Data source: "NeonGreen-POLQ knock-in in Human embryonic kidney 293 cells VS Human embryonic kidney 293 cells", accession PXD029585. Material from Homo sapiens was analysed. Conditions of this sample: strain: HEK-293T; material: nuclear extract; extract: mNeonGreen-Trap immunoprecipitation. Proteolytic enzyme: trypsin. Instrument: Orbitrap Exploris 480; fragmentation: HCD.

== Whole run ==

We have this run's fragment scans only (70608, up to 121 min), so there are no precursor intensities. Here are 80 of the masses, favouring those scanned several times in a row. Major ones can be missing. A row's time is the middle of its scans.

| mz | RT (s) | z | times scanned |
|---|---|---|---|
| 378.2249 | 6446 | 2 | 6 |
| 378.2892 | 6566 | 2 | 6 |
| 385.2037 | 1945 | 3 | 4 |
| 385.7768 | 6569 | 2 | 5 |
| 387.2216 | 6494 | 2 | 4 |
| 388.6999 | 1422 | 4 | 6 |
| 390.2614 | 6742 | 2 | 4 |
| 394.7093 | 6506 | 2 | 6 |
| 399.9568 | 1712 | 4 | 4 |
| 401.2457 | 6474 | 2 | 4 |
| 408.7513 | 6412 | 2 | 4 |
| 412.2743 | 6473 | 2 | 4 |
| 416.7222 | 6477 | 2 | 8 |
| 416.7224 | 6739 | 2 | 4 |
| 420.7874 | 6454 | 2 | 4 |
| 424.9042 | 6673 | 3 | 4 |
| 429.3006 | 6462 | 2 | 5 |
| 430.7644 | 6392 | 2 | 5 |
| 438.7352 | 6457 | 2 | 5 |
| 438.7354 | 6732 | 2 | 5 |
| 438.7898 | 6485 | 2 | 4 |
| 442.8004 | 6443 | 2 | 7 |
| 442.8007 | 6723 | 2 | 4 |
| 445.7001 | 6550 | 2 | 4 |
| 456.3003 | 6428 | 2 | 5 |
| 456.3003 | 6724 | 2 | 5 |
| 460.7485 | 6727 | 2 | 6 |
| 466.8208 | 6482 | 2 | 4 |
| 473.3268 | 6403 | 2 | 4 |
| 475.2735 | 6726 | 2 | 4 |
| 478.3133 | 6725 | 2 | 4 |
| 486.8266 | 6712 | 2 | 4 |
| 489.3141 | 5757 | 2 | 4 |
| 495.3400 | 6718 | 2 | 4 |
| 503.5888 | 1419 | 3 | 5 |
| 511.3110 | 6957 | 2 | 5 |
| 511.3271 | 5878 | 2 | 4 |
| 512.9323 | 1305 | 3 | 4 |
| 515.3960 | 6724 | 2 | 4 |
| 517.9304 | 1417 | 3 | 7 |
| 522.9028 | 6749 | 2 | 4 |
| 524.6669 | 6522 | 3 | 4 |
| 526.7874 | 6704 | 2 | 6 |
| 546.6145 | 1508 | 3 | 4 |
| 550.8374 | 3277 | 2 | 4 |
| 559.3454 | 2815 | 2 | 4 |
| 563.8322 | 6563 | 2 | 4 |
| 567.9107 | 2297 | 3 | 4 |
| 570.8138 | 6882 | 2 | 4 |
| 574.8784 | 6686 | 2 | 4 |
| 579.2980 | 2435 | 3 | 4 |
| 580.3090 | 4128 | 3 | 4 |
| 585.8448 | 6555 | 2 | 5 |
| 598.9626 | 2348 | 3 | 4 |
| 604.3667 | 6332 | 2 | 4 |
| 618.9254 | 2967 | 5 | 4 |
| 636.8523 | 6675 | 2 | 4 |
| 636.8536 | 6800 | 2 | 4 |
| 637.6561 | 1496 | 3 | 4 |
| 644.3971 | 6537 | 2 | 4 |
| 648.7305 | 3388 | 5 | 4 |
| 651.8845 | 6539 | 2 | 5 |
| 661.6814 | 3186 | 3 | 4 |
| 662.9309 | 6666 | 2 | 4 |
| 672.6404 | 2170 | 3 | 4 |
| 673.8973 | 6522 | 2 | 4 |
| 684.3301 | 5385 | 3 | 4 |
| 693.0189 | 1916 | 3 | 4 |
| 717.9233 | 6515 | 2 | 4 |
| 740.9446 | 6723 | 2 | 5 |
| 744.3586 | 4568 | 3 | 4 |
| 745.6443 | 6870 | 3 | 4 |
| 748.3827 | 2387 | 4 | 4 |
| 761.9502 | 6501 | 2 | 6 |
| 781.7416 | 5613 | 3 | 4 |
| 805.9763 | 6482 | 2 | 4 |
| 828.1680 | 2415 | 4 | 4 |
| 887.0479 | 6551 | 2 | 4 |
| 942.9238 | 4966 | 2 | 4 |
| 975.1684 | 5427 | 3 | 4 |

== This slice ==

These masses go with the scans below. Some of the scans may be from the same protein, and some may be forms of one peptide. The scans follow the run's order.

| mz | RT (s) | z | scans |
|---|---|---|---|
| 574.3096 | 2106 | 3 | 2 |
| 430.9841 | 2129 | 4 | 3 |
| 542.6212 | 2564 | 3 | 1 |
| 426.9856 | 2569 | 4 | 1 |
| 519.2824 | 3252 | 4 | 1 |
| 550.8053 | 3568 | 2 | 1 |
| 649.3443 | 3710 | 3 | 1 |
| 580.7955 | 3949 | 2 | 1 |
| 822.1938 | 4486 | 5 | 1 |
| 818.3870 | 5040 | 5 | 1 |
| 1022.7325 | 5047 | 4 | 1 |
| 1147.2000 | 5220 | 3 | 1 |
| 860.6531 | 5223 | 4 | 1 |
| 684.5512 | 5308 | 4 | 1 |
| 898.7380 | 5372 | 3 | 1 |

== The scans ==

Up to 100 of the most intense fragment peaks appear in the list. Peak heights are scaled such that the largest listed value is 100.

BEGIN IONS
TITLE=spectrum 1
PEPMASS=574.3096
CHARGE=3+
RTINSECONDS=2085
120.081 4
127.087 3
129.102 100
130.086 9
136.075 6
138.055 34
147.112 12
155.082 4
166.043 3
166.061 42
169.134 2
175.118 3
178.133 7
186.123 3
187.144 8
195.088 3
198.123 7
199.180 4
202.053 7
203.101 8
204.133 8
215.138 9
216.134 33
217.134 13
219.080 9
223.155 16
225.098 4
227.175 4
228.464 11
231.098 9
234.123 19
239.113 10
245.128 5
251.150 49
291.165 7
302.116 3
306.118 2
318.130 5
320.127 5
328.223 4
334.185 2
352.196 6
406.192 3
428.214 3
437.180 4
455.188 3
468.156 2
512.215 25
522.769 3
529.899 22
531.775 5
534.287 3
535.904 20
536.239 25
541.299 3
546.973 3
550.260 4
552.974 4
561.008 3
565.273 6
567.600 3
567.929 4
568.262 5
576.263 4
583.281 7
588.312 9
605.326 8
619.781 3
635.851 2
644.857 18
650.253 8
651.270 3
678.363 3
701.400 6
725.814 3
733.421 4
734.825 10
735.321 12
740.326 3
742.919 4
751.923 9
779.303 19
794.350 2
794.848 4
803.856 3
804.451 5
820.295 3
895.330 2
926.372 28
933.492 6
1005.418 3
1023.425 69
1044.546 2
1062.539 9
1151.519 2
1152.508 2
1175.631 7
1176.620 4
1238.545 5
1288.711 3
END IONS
Identified fragments:
147.11  y1 +K
204.13  y2 +G
291.17  y3 +S
406.19  y4 +D
534.29  y5 +K
605.33  y6 +A
733.42  y7 +K
804.45  y8 +A
933.49  y9 +E
1062.54  y10 +E
531.78  y10^2
1175.63  y11 +L
588.31  y11^2
1288.71  y12 +L
644.86  y12^2
701.40  y13^2 +I
751.92  y14^2 +T
219.08  b2 +AM(ox)
320.13  b3 +T
129.10  y1-H2O
130.09  y1-NH3
186.12  y2-H2O
195.09  y4-NH3^2
522.77  y10-H2O^2
635.85  y12-H2O^2
742.92  y14-H2O^2
155.08  b2-CH4SO
302.12  b3-H2O
552.97  parent-CH4SO^3
Ranking:
#1 AM(ox)TILLEEAKAKDSGK (0.99)
Source protein: Double-stranded RNA-specific adenosine deaminase (ADAR, P55265)

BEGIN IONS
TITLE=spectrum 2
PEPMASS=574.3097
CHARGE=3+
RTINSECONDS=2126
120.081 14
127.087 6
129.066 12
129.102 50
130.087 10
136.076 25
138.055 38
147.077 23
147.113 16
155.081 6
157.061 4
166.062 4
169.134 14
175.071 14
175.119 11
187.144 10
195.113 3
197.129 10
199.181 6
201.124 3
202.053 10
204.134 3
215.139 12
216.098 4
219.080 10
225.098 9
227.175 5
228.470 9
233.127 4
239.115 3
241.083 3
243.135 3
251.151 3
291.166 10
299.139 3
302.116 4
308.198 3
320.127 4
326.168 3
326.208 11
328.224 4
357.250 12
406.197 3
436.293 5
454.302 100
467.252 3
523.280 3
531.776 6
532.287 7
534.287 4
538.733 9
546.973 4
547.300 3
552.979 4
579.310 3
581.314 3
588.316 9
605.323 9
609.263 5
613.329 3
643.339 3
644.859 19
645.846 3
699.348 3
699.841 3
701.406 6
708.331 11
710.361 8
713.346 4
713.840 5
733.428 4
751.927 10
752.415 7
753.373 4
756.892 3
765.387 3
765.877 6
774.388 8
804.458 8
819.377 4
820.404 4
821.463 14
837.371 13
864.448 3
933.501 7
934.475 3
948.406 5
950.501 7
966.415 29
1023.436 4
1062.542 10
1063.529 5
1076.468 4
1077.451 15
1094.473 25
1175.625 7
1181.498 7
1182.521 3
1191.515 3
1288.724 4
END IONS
The same precursor as scan 1. The peaks in common include that scan's y10, y10^2, y11, y11^2, y12, y12^2, y13^2 and y14^2.
Identified fragments:
147.11  y1 +K
204.13  y2 +G
291.17  y3 +S
406.20  y4 +D
534.29  y5 +K
605.32  y6 +A
733.43  y7 +K
804.46  y8 +A
933.50  y9 +E
467.25  y9^2
1062.54  y10 +E
531.78  y10^2
1175.63  y11 +L
588.32  y11^2
1288.72  y12 +L
644.86  y12^2
701.41  y13^2 +I
751.93  y14^2 +T
219.08  b2 +AM(ox)
320.13  b3 +T
129.10  y1-H2O
130.09  y1-NH3
579.31  y11-H2O^2
155.08  b2-CH4SO
302.12  b3-H2O
552.98  parent-CH4SO^3
Ranking:
#1 AM(ox)TILLEEAKAKDSGK (0.99)
Source protein: Double-stranded RNA-specific adenosine deaminase (ADAR, P55265)

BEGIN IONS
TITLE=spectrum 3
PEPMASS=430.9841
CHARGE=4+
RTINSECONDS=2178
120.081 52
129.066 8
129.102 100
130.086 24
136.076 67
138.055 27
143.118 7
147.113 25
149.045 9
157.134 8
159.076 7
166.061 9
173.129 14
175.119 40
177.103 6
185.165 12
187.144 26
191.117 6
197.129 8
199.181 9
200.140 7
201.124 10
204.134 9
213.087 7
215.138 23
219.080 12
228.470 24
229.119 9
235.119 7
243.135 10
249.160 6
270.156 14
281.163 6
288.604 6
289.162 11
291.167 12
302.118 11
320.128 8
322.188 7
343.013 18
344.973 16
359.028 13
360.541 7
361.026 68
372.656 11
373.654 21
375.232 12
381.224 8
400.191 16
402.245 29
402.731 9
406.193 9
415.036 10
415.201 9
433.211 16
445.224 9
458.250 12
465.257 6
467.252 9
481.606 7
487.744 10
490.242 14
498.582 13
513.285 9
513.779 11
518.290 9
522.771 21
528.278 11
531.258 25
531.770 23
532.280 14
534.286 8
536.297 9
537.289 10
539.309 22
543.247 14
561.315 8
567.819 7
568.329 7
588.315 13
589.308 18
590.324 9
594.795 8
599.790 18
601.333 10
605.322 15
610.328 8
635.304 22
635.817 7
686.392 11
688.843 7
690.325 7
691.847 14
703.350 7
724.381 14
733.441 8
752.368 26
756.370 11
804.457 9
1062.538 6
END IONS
Same neutral mass as scan 2, at another charge. Shared peaks include scan 2's y4, y5, y6, y8, y9^2, y10, y10^2 and y11^2.
Identified fragments:
147.11  y1 +K
204.13  y2 +G
291.17  y3 +S
406.19  y4 +D
534.29  y5 +K
605.32  y6 +A
804.46  y8 +AK
402.73  y8^2
467.25  y9^2 +E
1062.54  y10 +E
531.77  y10^2
588.32  y11^2 +L
219.08  b2 +AM(ox)
320.13  b3 +T
433.21  b4 +I
129.10  y1-H2O
130.09  y1-NH3
458.25  y9-H2O^2
522.77  y10-H2O^2
302.12  b3-H2O
415.20  b4-H2O
528.28  b5-H2O
Ranking:
#1 AM(ox)TILLEEAKAKDSGK (0.99)
Source protein: Double-stranded RNA-specific adenosine deaminase (ADAR, P55265)

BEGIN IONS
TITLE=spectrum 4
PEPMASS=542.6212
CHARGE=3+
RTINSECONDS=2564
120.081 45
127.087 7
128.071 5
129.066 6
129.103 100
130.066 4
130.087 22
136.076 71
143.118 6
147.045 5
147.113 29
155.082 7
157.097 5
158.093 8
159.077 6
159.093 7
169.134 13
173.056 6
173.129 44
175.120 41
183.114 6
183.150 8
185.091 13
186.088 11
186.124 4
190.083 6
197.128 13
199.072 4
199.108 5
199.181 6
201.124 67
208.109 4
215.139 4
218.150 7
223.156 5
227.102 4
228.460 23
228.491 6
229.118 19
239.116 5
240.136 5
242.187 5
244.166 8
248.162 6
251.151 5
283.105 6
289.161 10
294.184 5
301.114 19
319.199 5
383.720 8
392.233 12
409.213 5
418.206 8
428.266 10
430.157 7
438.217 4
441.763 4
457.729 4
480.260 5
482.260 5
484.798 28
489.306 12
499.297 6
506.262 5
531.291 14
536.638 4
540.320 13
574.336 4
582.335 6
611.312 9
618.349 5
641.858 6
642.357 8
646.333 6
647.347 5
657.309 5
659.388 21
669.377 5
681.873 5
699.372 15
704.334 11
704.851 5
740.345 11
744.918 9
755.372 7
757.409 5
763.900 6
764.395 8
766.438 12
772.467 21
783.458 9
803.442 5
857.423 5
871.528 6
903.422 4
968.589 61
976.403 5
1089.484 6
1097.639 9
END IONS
Identified fragments:
175.12  y1 +R
289.16  y2 +N
418.21  y3 +E
531.29  y4 +L
659.39  y5 +K
772.47  y6 +I
871.53  y7 +V
968.59  y8 +P
484.80  y8^2
1097.64  y9 +E
641.86  y11^2 +GQ
699.37  y12^2 +N(deam)
763.90  y13^2 +E
229.12  b2 +VE
158.09  y1-NH3
642.36  y5-NH3
540.32  y9-H2O^2
755.37  y13-NH3^2
201.12  a2
301.11  int(N(deam)GQ)
430.16  int(EN(deam)GQ)
764.40  y13^2+i
Ranking:
#1 VEN(deam)GQEPVIKLENR (0.98)
Source protein: Double-stranded RNA-specific adenosine deaminase (ADAR, P55265)

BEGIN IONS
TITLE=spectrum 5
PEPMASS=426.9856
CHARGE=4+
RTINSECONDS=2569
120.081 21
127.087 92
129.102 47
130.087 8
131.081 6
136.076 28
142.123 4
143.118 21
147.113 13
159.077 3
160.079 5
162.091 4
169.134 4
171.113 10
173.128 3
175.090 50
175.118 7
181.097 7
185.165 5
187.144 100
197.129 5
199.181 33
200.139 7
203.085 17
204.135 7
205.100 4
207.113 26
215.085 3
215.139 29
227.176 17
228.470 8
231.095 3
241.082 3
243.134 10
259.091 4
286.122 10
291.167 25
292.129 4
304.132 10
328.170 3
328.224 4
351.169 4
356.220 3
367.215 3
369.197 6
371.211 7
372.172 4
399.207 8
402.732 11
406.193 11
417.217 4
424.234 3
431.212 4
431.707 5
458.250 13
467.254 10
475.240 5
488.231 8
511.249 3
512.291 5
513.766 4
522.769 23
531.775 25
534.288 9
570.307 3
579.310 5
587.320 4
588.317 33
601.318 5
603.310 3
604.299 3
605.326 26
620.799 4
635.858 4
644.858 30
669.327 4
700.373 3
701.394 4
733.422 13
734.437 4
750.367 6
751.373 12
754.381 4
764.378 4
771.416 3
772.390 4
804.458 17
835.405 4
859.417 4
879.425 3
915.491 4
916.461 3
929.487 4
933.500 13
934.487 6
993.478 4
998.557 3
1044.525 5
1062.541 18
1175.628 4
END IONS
Compared with scan 1, the neutral mass is about 15.99 Da lighter. Shared peaks include that scan's y7, y8, y9, y10, y10^2, y11, y11^2 and y12^2. Shifted by that mass: that scan's b2 to 203.09, b3 to 304.13.
Identified fragments:
147.11  y1 +K
204.14  y2 +G
291.17  y3 +S
406.19  y4 +D
534.29  y5 +K
605.33  y6 +A
733.42  y7 +K
367.22  y7^2
804.46  y8 +A
402.73  y8^2
933.50  y9 +E
467.25  y9^2
1062.54  y10 +E
531.78  y10^2
1175.63  y11 +L
588.32  y11^2
644.86  y12^2 +L
203.09  b2 +AM
304.13  b3 +T
417.22  b4 +I
129.10  y1-H2O
130.09  y1-NH3
587.32  y6-H2O
915.49  y9-H2O
458.25  y9-H2O^2
1044.53  y10-H2O
522.77  y10-H2O^2
579.31  y11-H2O^2
635.86  y12-H2O^2
286.12  b3-H2O
399.21  b4-H2O
512.29  b5-H2O
175.09  a2
328.22  int(TIL)
356.22  int(LLE)
Ranking:
#1 AMTILLEEAKAKDSGK (0.99)
Source protein: Double-stranded RNA-specific adenosine deaminase (ADAR, P55265)

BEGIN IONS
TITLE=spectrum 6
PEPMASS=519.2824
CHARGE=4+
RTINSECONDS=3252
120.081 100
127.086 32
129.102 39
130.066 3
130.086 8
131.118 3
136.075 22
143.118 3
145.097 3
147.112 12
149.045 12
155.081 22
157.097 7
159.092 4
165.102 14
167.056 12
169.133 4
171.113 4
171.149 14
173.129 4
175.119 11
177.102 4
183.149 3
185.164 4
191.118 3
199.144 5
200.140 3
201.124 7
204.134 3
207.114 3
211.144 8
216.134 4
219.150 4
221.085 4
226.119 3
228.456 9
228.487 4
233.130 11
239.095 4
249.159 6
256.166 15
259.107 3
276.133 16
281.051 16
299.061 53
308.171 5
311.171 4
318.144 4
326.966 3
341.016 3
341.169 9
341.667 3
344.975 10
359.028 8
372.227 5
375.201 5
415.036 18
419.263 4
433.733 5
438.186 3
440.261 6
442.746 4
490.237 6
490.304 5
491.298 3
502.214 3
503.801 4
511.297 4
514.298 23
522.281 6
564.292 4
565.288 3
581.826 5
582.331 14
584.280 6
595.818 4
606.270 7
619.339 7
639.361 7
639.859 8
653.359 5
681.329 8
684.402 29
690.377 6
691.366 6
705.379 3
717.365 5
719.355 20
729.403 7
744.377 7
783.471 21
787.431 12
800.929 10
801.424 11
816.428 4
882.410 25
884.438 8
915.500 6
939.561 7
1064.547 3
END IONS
Identified fragments:
147.11  y1 +K
419.26  y4 +GSK
490.30  y5 +A
619.34  y6 +E
690.38  y7 +A
787.43  y8 +P
442.75  y9^2 +P
744.38  y14^2
800.93  y15^2 +I
276.13  b2 +FQ
375.20  b3 +V
522.28  b9^2
595.82  b10^2 +F
129.10  y1-H2O
130.09  y1-NH3
433.73  y9-H2O^2
259.11  b2-NH3
490.24  int(GREF)
120.08  Imm-F
801.42  y15^2+i
Ranking:
#1 FQVVINGREFPPAEAGSKK (0.99)
Source protein: Double-stranded RNA-specific adenosine deaminase (ADAR, P55265)

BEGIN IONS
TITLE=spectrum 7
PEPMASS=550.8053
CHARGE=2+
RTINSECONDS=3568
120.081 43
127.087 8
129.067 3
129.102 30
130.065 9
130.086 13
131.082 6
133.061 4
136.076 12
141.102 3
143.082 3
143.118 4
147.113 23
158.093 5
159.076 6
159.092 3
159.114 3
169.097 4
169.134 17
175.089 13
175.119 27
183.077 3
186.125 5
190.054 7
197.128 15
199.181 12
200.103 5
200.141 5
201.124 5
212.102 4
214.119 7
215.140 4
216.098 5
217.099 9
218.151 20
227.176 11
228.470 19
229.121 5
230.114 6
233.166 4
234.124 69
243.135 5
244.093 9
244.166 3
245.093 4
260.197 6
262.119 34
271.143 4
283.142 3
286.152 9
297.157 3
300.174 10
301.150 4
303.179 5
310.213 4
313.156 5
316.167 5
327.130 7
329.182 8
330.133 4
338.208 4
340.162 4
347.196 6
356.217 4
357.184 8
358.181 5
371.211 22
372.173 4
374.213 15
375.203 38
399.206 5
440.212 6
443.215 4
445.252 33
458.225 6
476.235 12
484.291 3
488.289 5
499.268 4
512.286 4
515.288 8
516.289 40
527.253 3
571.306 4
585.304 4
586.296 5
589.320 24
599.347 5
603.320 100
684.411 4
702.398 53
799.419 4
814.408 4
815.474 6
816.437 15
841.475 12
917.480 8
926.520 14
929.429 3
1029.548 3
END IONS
Identified fragments:
147.11  y1 +K
218.15  y2 +A
347.20  y3 +E
476.24  y4 +E
589.32  y5 +L
702.40  y6 +L
815.47  y7 +I
1029.55  y9 +MT(-h2o)
515.29  y9^2
399.21  b4
512.29  b5 +L
129.10  y1-H2O
130.09  y1-NH3
200.14  y2-H2O
201.12  y2-NH3
329.18  y3-H2O
458.23  y4-H2O
571.31  y5-H2O
175.09  a2
371.21  a4
484.29  a5
Ranking:
#1 AMT(-h2o)ILLEEAK (0.90)
Source protein: Double-stranded RNA-specific adenosine deaminase (ADAR, P55265)

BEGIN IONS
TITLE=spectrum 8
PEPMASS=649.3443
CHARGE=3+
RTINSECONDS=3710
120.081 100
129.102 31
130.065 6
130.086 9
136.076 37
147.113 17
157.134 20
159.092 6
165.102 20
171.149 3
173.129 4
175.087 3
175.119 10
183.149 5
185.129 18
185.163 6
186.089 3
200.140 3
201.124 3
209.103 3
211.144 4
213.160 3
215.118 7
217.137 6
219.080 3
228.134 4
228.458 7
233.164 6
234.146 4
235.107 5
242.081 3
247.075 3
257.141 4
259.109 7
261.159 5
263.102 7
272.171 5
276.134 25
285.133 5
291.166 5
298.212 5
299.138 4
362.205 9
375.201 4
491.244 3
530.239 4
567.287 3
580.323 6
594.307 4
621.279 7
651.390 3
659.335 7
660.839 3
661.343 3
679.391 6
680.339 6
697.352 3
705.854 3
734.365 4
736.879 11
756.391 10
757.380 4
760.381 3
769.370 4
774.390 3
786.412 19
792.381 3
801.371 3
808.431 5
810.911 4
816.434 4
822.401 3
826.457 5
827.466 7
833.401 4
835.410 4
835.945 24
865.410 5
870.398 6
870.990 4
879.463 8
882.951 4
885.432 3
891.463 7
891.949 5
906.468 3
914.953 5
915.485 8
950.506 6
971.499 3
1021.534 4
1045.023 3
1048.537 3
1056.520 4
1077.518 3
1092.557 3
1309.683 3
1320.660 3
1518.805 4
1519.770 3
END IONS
Against scan 6, this peptide measures about 128.09 Da lighter. The peaks in common include scan 6's b2, b3 and y1. Shifted by that mass, divided by the ion's charge: that scan's y4 to 291.17 (y3 here), y5 to 362.21 (y4 here), y6 to 491.24 (y5 here), y8 to 659.34 (y7 here), y14^2 to 680.34 (y13^2 here).
Identified fragments:
147.11  y1 +K
234.15  y2 +S
291.17  y3 +G
362.21  y4 +A
491.24  y5 +E
659.34  y7 +PA
756.39  y8 +P
680.34  y13^2
736.88  y14^2 +I
786.41  y15^2 +V
835.95  y16^2 +V
276.13  b2 +FQ
375.20  b3 +V
129.10  y1-H2O
130.09  y1-NH3
259.11  b2-NH3
891.46  b17-H2O^2
891.95  b17-NH3^2
120.08  Imm-F
Ranking:
#1 FQVVINGREFPPAEAGSK (0.99)
Source protein: Double-stranded RNA-specific adenosine deaminase (ADAR, P55265)
Likely also present: LAIALGDAVNHPTPMAAAANEVYKR, 4+, precursor 649.09. Ions: y1 175.12, b2 185.13, b3 298.21, y6 808.43, y7 879.46, y8 950.51

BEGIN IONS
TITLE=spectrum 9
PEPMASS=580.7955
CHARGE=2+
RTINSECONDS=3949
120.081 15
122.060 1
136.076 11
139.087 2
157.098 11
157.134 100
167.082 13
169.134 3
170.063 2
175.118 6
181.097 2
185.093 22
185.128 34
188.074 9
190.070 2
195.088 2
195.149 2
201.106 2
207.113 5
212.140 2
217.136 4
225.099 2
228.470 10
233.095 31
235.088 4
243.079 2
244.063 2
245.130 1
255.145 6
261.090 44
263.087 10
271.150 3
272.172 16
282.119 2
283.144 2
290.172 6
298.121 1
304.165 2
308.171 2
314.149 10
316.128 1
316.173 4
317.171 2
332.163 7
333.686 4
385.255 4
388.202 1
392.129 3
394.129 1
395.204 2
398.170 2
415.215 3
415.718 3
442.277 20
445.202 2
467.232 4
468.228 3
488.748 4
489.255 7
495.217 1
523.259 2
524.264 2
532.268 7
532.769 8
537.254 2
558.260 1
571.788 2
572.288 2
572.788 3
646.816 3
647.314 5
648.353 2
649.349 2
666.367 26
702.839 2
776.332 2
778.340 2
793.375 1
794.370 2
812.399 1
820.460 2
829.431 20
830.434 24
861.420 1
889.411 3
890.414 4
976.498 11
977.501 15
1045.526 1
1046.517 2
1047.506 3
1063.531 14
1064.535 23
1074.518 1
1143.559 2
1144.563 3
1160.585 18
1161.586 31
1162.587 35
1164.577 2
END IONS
Identified fragments:
175.12  y1 +R
272.17  y2 +P
385.26  y3 +L
442.28  y4 +G
290.17  y5^2 +H
666.37  y6 +S
333.69  y6^2
829.43  y7 +Y
415.22  y7^2
976.50  y8 +F
488.75  y8^2
1063.53  y9 +S
532.27  y9^2
185.09  b2 +PS
332.16  b3 +F
495.22  b4 +Y
776.33  b7 +SHG
889.41  b8 +L
255.15  y2-NH3
648.35  y6-H2O
649.35  y6-NH3
812.40  y7-NH3
1045.53  y9-H2O
1046.52  y9-NH3
523.26  y9-H2O^2
167.08  b2-H2O
314.15  b3-H2O
157.10  a2
304.17  a3
861.42  a8
571.79  parent-H2O^2
572.29  parent-NH3^2
1160.59  parent
282.12  int(SHG)
308.17  int(HGL)
395.20  int(SHGL)
398.17  int(SFY)
120.08  Imm-F
136.08  Imm-Y
532.77  y9^2+i
572.79  parent-NH3^2+i
Ranking:
#1 PSFYSHGLPR (0.99)
Source protein: Double-stranded RNA-specific adenosine deaminase (ADAR, P55265)

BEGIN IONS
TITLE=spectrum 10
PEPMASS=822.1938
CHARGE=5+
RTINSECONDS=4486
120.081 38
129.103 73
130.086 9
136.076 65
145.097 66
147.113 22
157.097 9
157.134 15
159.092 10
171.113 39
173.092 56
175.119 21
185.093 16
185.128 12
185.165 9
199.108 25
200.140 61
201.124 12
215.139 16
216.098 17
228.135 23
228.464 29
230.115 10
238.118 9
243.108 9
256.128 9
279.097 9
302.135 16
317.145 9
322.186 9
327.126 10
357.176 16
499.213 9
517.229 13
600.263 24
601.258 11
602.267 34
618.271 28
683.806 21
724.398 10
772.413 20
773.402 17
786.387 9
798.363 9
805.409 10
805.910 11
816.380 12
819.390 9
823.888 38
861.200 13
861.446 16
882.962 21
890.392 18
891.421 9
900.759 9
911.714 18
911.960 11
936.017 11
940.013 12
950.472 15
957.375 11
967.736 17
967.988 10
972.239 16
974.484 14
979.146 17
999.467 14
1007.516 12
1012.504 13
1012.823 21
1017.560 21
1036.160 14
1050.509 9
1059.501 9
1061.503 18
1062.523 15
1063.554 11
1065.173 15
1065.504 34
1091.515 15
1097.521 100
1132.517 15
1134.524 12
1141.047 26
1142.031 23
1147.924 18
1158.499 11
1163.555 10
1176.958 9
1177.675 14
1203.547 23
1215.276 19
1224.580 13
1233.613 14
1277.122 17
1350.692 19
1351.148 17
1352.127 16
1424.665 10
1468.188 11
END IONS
Identified fragments:
175.12  y1 +R
322.19  y2 +F
999.47  y17^2
1097.52  y19^2 +PV
1141.05  y20^2 +S
1233.61  y22^2 +GK
1277.12  y23^2 +S
900.76  y24^3 +F
1012.50  y27^3 +TSF
1036.16  y28^3 +A
1065.17  y29^3 +S
1163.56  y32^3 +PTP
173.09  b2 +TA
302.14  b3 +E
517.23  b5 +SQ
618.27  b6 +T
816.38  b8 +PT
1132.52  y20-NH3^2
1224.58  y22-H2O^2
499.21  b5-H2O
600.26  b6-H2O
601.26  b6-NH3
798.36  b8-H2O
145.10  a2
238.12  int(PSA-H2O)
256.13  int(PSA)
317.15  int(SQT)
357.18  int(TPSA)
120.08  Imm-F
602.27  b6-NH3+i
1065.50  y29^3+i
Ranking:
#1 TAESQTPTPSATSFFSGKSPVTTLLECM(ox)HKLGNSCEFR with an M+1 precursor (0.90)
Source protein: Double-stranded RNA-specific adenosine deaminase (ADAR, P55265)

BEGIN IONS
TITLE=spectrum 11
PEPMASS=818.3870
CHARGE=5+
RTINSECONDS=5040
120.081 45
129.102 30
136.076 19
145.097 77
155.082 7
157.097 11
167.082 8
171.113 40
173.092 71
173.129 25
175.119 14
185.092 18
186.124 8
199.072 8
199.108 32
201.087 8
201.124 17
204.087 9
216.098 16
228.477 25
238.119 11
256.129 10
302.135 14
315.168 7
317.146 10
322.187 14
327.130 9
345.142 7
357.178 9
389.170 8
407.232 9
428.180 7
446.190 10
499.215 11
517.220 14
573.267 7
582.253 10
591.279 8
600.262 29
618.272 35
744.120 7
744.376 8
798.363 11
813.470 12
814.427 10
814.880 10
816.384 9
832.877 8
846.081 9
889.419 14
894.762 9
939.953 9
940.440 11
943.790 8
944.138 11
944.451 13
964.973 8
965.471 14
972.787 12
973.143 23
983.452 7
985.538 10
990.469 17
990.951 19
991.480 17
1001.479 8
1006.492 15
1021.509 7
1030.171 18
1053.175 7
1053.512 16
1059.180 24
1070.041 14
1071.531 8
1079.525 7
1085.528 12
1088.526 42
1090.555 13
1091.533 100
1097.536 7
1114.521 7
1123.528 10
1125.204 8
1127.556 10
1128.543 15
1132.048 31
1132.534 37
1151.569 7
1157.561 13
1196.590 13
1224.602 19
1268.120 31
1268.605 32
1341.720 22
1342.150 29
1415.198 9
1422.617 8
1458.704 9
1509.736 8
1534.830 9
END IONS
Identified fragments: none made
Ranking: unassigned

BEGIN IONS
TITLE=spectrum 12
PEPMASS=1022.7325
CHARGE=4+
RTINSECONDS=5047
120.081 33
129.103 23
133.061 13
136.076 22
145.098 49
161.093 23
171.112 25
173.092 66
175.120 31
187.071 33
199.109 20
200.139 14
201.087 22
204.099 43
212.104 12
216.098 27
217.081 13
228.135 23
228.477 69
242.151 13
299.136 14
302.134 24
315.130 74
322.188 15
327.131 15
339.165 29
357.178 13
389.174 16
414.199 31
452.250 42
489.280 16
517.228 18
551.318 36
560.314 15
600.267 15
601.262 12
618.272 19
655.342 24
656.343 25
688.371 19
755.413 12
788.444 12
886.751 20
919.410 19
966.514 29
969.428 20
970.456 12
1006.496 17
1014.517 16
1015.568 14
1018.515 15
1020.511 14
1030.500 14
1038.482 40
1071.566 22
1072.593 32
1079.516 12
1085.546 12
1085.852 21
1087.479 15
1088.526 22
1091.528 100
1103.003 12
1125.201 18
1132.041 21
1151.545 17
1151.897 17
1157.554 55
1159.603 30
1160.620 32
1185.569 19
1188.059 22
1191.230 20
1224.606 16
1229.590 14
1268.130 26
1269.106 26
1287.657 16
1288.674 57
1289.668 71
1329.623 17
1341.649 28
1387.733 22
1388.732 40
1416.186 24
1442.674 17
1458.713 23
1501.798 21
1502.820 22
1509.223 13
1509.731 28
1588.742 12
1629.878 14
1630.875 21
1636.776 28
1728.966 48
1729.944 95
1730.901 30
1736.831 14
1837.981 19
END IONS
Identified fragments:
175.12  y1 +R
322.19  y2 +F
1088.53  y19^2
1132.04  y20^2 +S
1224.61  y22^2 +GK
1268.13  y23^2 +S
1341.65  y24^2 +F
1458.71  y26^2 +SF
1509.22  y27^2 +T
1006.50  y27^3
1636.78  y30^2 +PSA
1091.53  y30^3
1125.20  y31^3 +T
1157.55  y32^3 +P
1191.23  y33^3 +T
1329.62  y37^3
173.09  b2 +TA
302.13  b3 +E
389.17  b4 +S
517.23  b5 +Q
618.27  b6 +T
1079.52  y19-H2O^2
600.27  b6-H2O
145.10  a2
357.18  int(TPSA)
414.20  int(SQTP)
120.08  Imm-F
1509.73  y27^2+i
Ranking:
#1 TAESQTPTPSATSFFSGKSPVT(-h2o)TLLECM(ox)HKLGNSCEFR (0.10)
#2 TAESQTPTPSATSFFSGKSPVTT(-h2o)LLECM(ox)HKLGNSCEFR (0.10)
#3 TAESQTPTPSATSFFSGKSPVTTLLECM(ox)HKLGNS(-h2o)CEFR (0.05)
#4 TAESQTPTPSATSFFSGKSPVTTLLE(-h2o)CM(ox)HKLGNSCEFR (0.05)
Source protein: Double-stranded RNA-specific adenosine deaminase (ADAR, P55265), if the peptide is right

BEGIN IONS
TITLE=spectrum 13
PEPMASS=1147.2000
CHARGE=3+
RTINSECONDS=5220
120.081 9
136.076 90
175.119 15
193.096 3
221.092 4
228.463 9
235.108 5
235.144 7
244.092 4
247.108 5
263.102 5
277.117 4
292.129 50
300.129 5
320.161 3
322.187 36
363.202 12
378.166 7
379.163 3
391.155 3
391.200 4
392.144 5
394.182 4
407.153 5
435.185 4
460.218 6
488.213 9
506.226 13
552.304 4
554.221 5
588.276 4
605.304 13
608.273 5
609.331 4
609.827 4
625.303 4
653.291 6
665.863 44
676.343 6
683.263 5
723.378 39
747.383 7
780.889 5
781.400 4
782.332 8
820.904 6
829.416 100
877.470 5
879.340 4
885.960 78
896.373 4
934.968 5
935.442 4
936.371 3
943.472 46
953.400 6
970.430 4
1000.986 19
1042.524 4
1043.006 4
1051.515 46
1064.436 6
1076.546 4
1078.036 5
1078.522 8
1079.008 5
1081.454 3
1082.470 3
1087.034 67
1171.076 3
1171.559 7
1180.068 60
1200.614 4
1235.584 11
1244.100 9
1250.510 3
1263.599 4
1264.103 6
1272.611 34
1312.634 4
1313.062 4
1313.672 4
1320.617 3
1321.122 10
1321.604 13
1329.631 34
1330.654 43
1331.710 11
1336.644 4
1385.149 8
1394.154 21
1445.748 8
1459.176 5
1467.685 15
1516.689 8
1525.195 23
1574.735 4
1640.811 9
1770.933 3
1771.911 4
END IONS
Identified fragments:
175.12  y1 +R
322.19  y2 +F
605.30  y5 +PGE
676.34  y6 +A
747.38  y7 +A
552.30  y10^2 +SIR
665.86  y12^2 +LN
1445.75  y13 +D
723.38  y13^2
780.89  y14^2 +D
829.42  y15^2 +P
885.96  y16^2 +I
943.47  y17^2 +D
1000.99  y18^2 +D
1051.52  y19^2 +T
1087.03  y20^2 +A
1180.07  y21^2 +W
1244.10  y22^2 +Q
1272.61  y23^2 +G
1329.63  y24^2 +N
1394.15  y25^2 +E
1467.69  y26^2 +F
1525.20  y27^2 +D
1574.74  y28^2 +V
292.13  b3 +AGY
391.20  b4 +V
506.23  b5 +D
653.29  b6 +F
782.33  b7 +E
896.37  b8 +N
953.40  b9 +G
1081.45  b10 +Q
588.28  y5-NH3
1200.61  y11-NH3
1640.81  y15-NH3
820.90  y15-NH3^2
934.97  y17-NH3^2
1043.01  y19-NH3^2
1078.04  y20-H2O^2
1078.52  y20-NH3^2
1171.08  y21-H2O^2
1171.56  y21-NH3^2
1235.58  y22-NH3^2
1263.60  y23-H2O^2
1264.10  y23-NH3^2
1320.62  y24-H2O^2
1321.12  y24-NH3^2
1385.15  y25-H2O^2
1459.18  y26-NH3^2
1516.69  y27-NH3^2
488.21  b5-H2O
936.37  b9-NH3
1064.44  b10-NH3
1250.51  b11-NH3
363.20  a4
193.10  int(GY-CO)
221.09  int(GY)
235.11  int(DF-CO)
244.09  int(EN)
263.10  int(DF)
277.12  int(FE)
300.13  int(NGQ)
320.16  int(GYV)
378.17  int(YVD)
392.14  int(DFE)
435.19  int(GYVD)
120.08  Imm-F
136.08  Imm-Y
Ranking:
#1 AGYVDFENGQWATDDIPDDLNSIRAAPGEFR (0.99)
Source protein: Double-stranded RNA-specific adenosine deaminase (ADAR, P55265)

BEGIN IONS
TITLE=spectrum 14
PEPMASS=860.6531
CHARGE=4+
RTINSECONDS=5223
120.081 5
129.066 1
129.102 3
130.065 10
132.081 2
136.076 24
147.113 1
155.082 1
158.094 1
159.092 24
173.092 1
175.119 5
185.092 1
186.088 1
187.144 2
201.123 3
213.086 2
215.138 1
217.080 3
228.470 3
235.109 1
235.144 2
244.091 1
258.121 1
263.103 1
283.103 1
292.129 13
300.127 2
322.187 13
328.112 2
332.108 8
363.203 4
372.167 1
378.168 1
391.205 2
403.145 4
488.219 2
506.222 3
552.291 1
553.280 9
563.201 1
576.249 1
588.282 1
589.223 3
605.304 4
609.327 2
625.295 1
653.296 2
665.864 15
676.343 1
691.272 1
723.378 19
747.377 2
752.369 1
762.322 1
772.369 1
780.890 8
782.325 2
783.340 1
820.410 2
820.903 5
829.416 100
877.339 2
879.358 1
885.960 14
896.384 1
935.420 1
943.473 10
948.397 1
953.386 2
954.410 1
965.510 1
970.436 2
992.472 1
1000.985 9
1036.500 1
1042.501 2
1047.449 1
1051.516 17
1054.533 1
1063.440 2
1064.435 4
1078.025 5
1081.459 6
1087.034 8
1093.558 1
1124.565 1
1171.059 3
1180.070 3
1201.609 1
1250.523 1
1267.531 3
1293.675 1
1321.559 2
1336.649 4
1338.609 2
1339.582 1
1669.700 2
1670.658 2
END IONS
The same neutral mass as scan 13, at another charge and at about the same time. Recurring here: that scan's y14^2, y15^2, y16^2, y17^2, y18^2, y19^2, y20^2 and y21^2.
Identified fragments:
175.12  y1 +R
322.19  y2 +F
605.30  y5 +PGE
676.34  y6 +A
747.38  y7 +A
609.33  y11^2
665.86  y12^2 +L
723.38  y13^2 +D
780.89  y14^2 +D
829.42  y15^2 +P
553.28  y15^3
885.96  y16^2 +I
943.47  y17^2 +D
1000.99  y18^2 +D
1051.52  y19^2 +T
1087.03  y20^2 +A
1180.07  y21^2 +W
129.07  b2 +AG
292.13  b3 +Y
506.22  b5 +VD
653.30  b6 +F
896.38  b8 +EN
1081.46  b10 +GQ
1267.53  b11 +W
158.09  y1-NH3
588.28  y5-NH3
772.37  y14-NH3^2
820.41  y15-H2O^2
820.90  y15-NH3^2
992.47  y18-NH3^2
1042.50  y19-H2O^2
1078.03  y20-H2O^2
1171.06  y21-H2O^2
488.22  b5-H2O
879.36  b8-NH3
1063.44  b10-H2O
1064.44  b10-NH3
1250.52  b11-NH3
1321.56  b12-NH3
1338.61  b24-NH3^2
625.30  a6
155.08  int(PG)
173.09  int(AT)
185.09  int(PD-CO)
186.09  int(GQ)
201.12  int(SI)
213.09  int(PD)
217.08  int(TD)
235.11  int(DF-CO)
244.09  int(EN)
258.12  int(WA)
263.10  int(DF)
328.11  int(PDD)
332.11  int(TDD)
372.17  int(GQW)
378.17  int(YVD)
403.15  int(ATDD)
120.08  Imm-F
136.08  Imm-Y
159.09  Imm-W
Ranking:
#1 AGYVDFENGQWATDDIPDDLNSIRAAPGEFR (0.99)
Source protein: Double-stranded RNA-specific adenosine deaminase (ADAR, P55265)

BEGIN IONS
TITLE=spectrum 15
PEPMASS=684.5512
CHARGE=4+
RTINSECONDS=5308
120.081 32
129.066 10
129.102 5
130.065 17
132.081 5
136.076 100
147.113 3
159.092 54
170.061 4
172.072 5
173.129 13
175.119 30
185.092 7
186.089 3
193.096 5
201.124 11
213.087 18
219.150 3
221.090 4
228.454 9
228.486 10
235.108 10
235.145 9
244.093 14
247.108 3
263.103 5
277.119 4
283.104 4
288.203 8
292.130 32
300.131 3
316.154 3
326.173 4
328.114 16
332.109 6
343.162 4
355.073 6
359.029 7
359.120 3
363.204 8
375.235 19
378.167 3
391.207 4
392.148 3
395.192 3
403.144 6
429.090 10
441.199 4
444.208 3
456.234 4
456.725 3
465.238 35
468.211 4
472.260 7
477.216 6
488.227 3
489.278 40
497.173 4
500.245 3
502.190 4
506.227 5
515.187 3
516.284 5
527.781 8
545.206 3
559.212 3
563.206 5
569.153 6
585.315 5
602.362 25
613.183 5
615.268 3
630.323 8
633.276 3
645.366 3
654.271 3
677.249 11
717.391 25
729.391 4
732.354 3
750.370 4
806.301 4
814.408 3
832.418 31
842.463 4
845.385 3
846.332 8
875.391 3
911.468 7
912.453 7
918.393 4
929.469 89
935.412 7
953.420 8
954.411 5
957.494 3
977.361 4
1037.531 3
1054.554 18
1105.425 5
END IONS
Relative to scan 13, the neutral mass is about 704.40 Da lighter. The peaks in common include scan 13's b3, b5 and y1.
Identified fragments:
175.12  y1 +R
288.20  y2 +I
375.24  y3 +S
489.28  y4 +N
602.36  y5 +L
717.39  y6 +D
832.42  y7 +D
929.47  y8 +P
465.24  y8^2
129.07  b2 +AG
292.13  b3 +Y
506.23  b5 +VD
806.30  b7 +FE(al)
977.36  b9 +NG
1105.43  b10 +Q
814.41  y7-H2O
911.47  y8-H2O
456.23  y8-H2O^2
456.73  y8-NH3^2
172.07  int(NG)
173.13  int(SI-CO)
185.09  int(PD-CO)
186.09  int(GQ)
201.12  int(SI)
213.09  int(PD)
235.11  int(DF-CO)
263.10  int(DF)
300.13  int(NGQ)
326.17  int(DIP)
328.11  int(PDD)
332.11  int(TDD)
343.16  int(DLN)
378.17  int(YVD)
403.14  int(ATDD)
441.20  int(DDIP)
120.08  Imm-F
136.08  Imm-Y
159.09  Imm-W
Ranking:
#1 AGYVDFENGQWATDDIPDDLNSIR with an aluminium ion in place of three protons (+23.958 Da) (unlocalised) (0.90)
Source protein: Double-stranded RNA-specific adenosine deaminase (ADAR, P55265)

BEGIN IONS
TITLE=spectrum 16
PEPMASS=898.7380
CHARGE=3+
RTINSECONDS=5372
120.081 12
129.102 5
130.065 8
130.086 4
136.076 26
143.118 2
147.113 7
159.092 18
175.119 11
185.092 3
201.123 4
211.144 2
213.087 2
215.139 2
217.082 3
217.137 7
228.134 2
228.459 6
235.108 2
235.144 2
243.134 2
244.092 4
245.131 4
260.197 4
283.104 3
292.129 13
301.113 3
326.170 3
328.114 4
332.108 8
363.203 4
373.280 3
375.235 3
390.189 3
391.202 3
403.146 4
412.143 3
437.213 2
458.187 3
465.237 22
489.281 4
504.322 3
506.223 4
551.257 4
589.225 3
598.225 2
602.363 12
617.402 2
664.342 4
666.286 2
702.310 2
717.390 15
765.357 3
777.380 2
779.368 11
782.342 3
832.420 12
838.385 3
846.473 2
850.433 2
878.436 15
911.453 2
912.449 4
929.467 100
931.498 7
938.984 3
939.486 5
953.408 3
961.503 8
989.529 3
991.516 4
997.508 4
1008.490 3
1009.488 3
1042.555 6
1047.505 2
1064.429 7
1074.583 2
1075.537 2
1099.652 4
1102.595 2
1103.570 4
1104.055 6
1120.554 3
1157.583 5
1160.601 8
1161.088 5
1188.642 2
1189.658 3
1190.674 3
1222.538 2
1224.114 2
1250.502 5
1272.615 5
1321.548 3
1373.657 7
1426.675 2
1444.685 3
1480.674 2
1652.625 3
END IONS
Against scan 15, this peptide measures about 40.98 Da lighter. The peaks in common include that scan's y1, y3, y4, y5, y6, y7, y8 and y8^2. Moved by the same mass: that scan's b10 to 1064.43.
Identified fragments:
175.12  y1 +R
375.24  y3 +SI
489.28  y4 +N
602.36  y5 +L
717.39  y6 +D
832.42  y7 +D
929.47  y8 +P
465.24  y8^2
1042.56  y9 +I
1157.58  y10 +D
1272.62  y11 +D
1373.66  y12 +T
1444.69  y13 +A
292.13  b3 +AGY
391.20  b4 +V
506.22  b5 +D
782.34  b7 +FE
953.41  b9 +NG
1064.43  b10 +Q(-nh3)
1250.50  b11 +W
1321.55  b12 +A
1652.63  b15 +TDD
911.45  y8-H2O
912.45  y8-NH3
1426.68  y13-H2O
363.20  a4
185.09  int(PD-CO)
201.12  int(SI)
211.14  int(IP)
213.09  int(PD)
217.08  int(TD)
228.13  int(LN)
244.09  int(EN)
283.10  int(NGQ(-nh3))
301.11  int(ENG)
326.17  int(DIP)
328.11  int(PDD)
332.11  int(TDD)
403.15  int(ATDD)
458.19  int(DDLN)
120.08  Imm-F
136.08  Imm-Y
159.09  Imm-W
Ranking:
#1 AGYVDFENGQ(-nh3)WATDDIPDDLNSIR (0.60)
#2 AGYVDFEN(-nh3)GQWATDDIPDDLNSIR (0.15)
Source protein: Double-stranded RNA-specific adenosine deaminase (ADAR, P55265), if the peptide is right

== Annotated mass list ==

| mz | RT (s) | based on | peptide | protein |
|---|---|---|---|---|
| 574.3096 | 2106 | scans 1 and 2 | AM(ox)TILLEEAKAKDSGK | ADAR |
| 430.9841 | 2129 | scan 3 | AM(ox)TILLEEAKAKDSGK | ADAR |
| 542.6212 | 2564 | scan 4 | VEN(deam)GQEPVIKLENR | ADAR |
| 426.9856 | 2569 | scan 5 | AMTILLEEAKAKDSGK | ADAR |
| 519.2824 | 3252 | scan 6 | FQVVINGREFPPAEAGSKK | ADAR |
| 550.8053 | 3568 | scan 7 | AMT(-h2o)ILLEEAK | ADAR |
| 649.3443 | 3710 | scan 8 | FQVVINGREFPPAEAGSK | ADAR |
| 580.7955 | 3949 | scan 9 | PSFYSHGLPR | ADAR |
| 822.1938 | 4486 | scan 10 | TAESQTPTPSATSFFSGKSPVTTLLECM(ox)HKLGNSCEFR with an M+1 precursor | ADAR |
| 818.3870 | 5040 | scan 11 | unlabelled | - |
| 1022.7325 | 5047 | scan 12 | TAESQTPTPSATSFFSGKSPVT(-h2o)TLLECM(ox)HKLGNSCEFR (only a guess) | ADAR, if the peptide is right |
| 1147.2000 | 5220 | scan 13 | AGYVDFENGQWATDDIPDDLNSIRAAPGEFR | ADAR |
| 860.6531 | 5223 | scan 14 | AGYVDFENGQWATDDIPDDLNSIRAAPGEFR | ADAR |
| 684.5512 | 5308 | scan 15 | AGYVDFENGQWATDDIPDDLNSIR with an aluminium ion in place of three protons (+23.958 Da); the site is not settled | ADAR |
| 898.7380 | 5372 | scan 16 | AGYVDFENGQ(-nh3)WATDDIPDDLNSIR (uncertain) | ADAR, if the peptide is right |

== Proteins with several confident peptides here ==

- Scans 1, 2, 3, 4, 5, 6, 7, 8, 9, 10, 13, 14 and 15: 9 peptides of Double-stranded RNA-specific adenosine deaminase (ADAR, P55265). These scans cover residues 409-422, 444-474, 480-489, 537-555, 565-580 and 596-633 of its 1226 residues. Scans 12 and 16 may belong here too.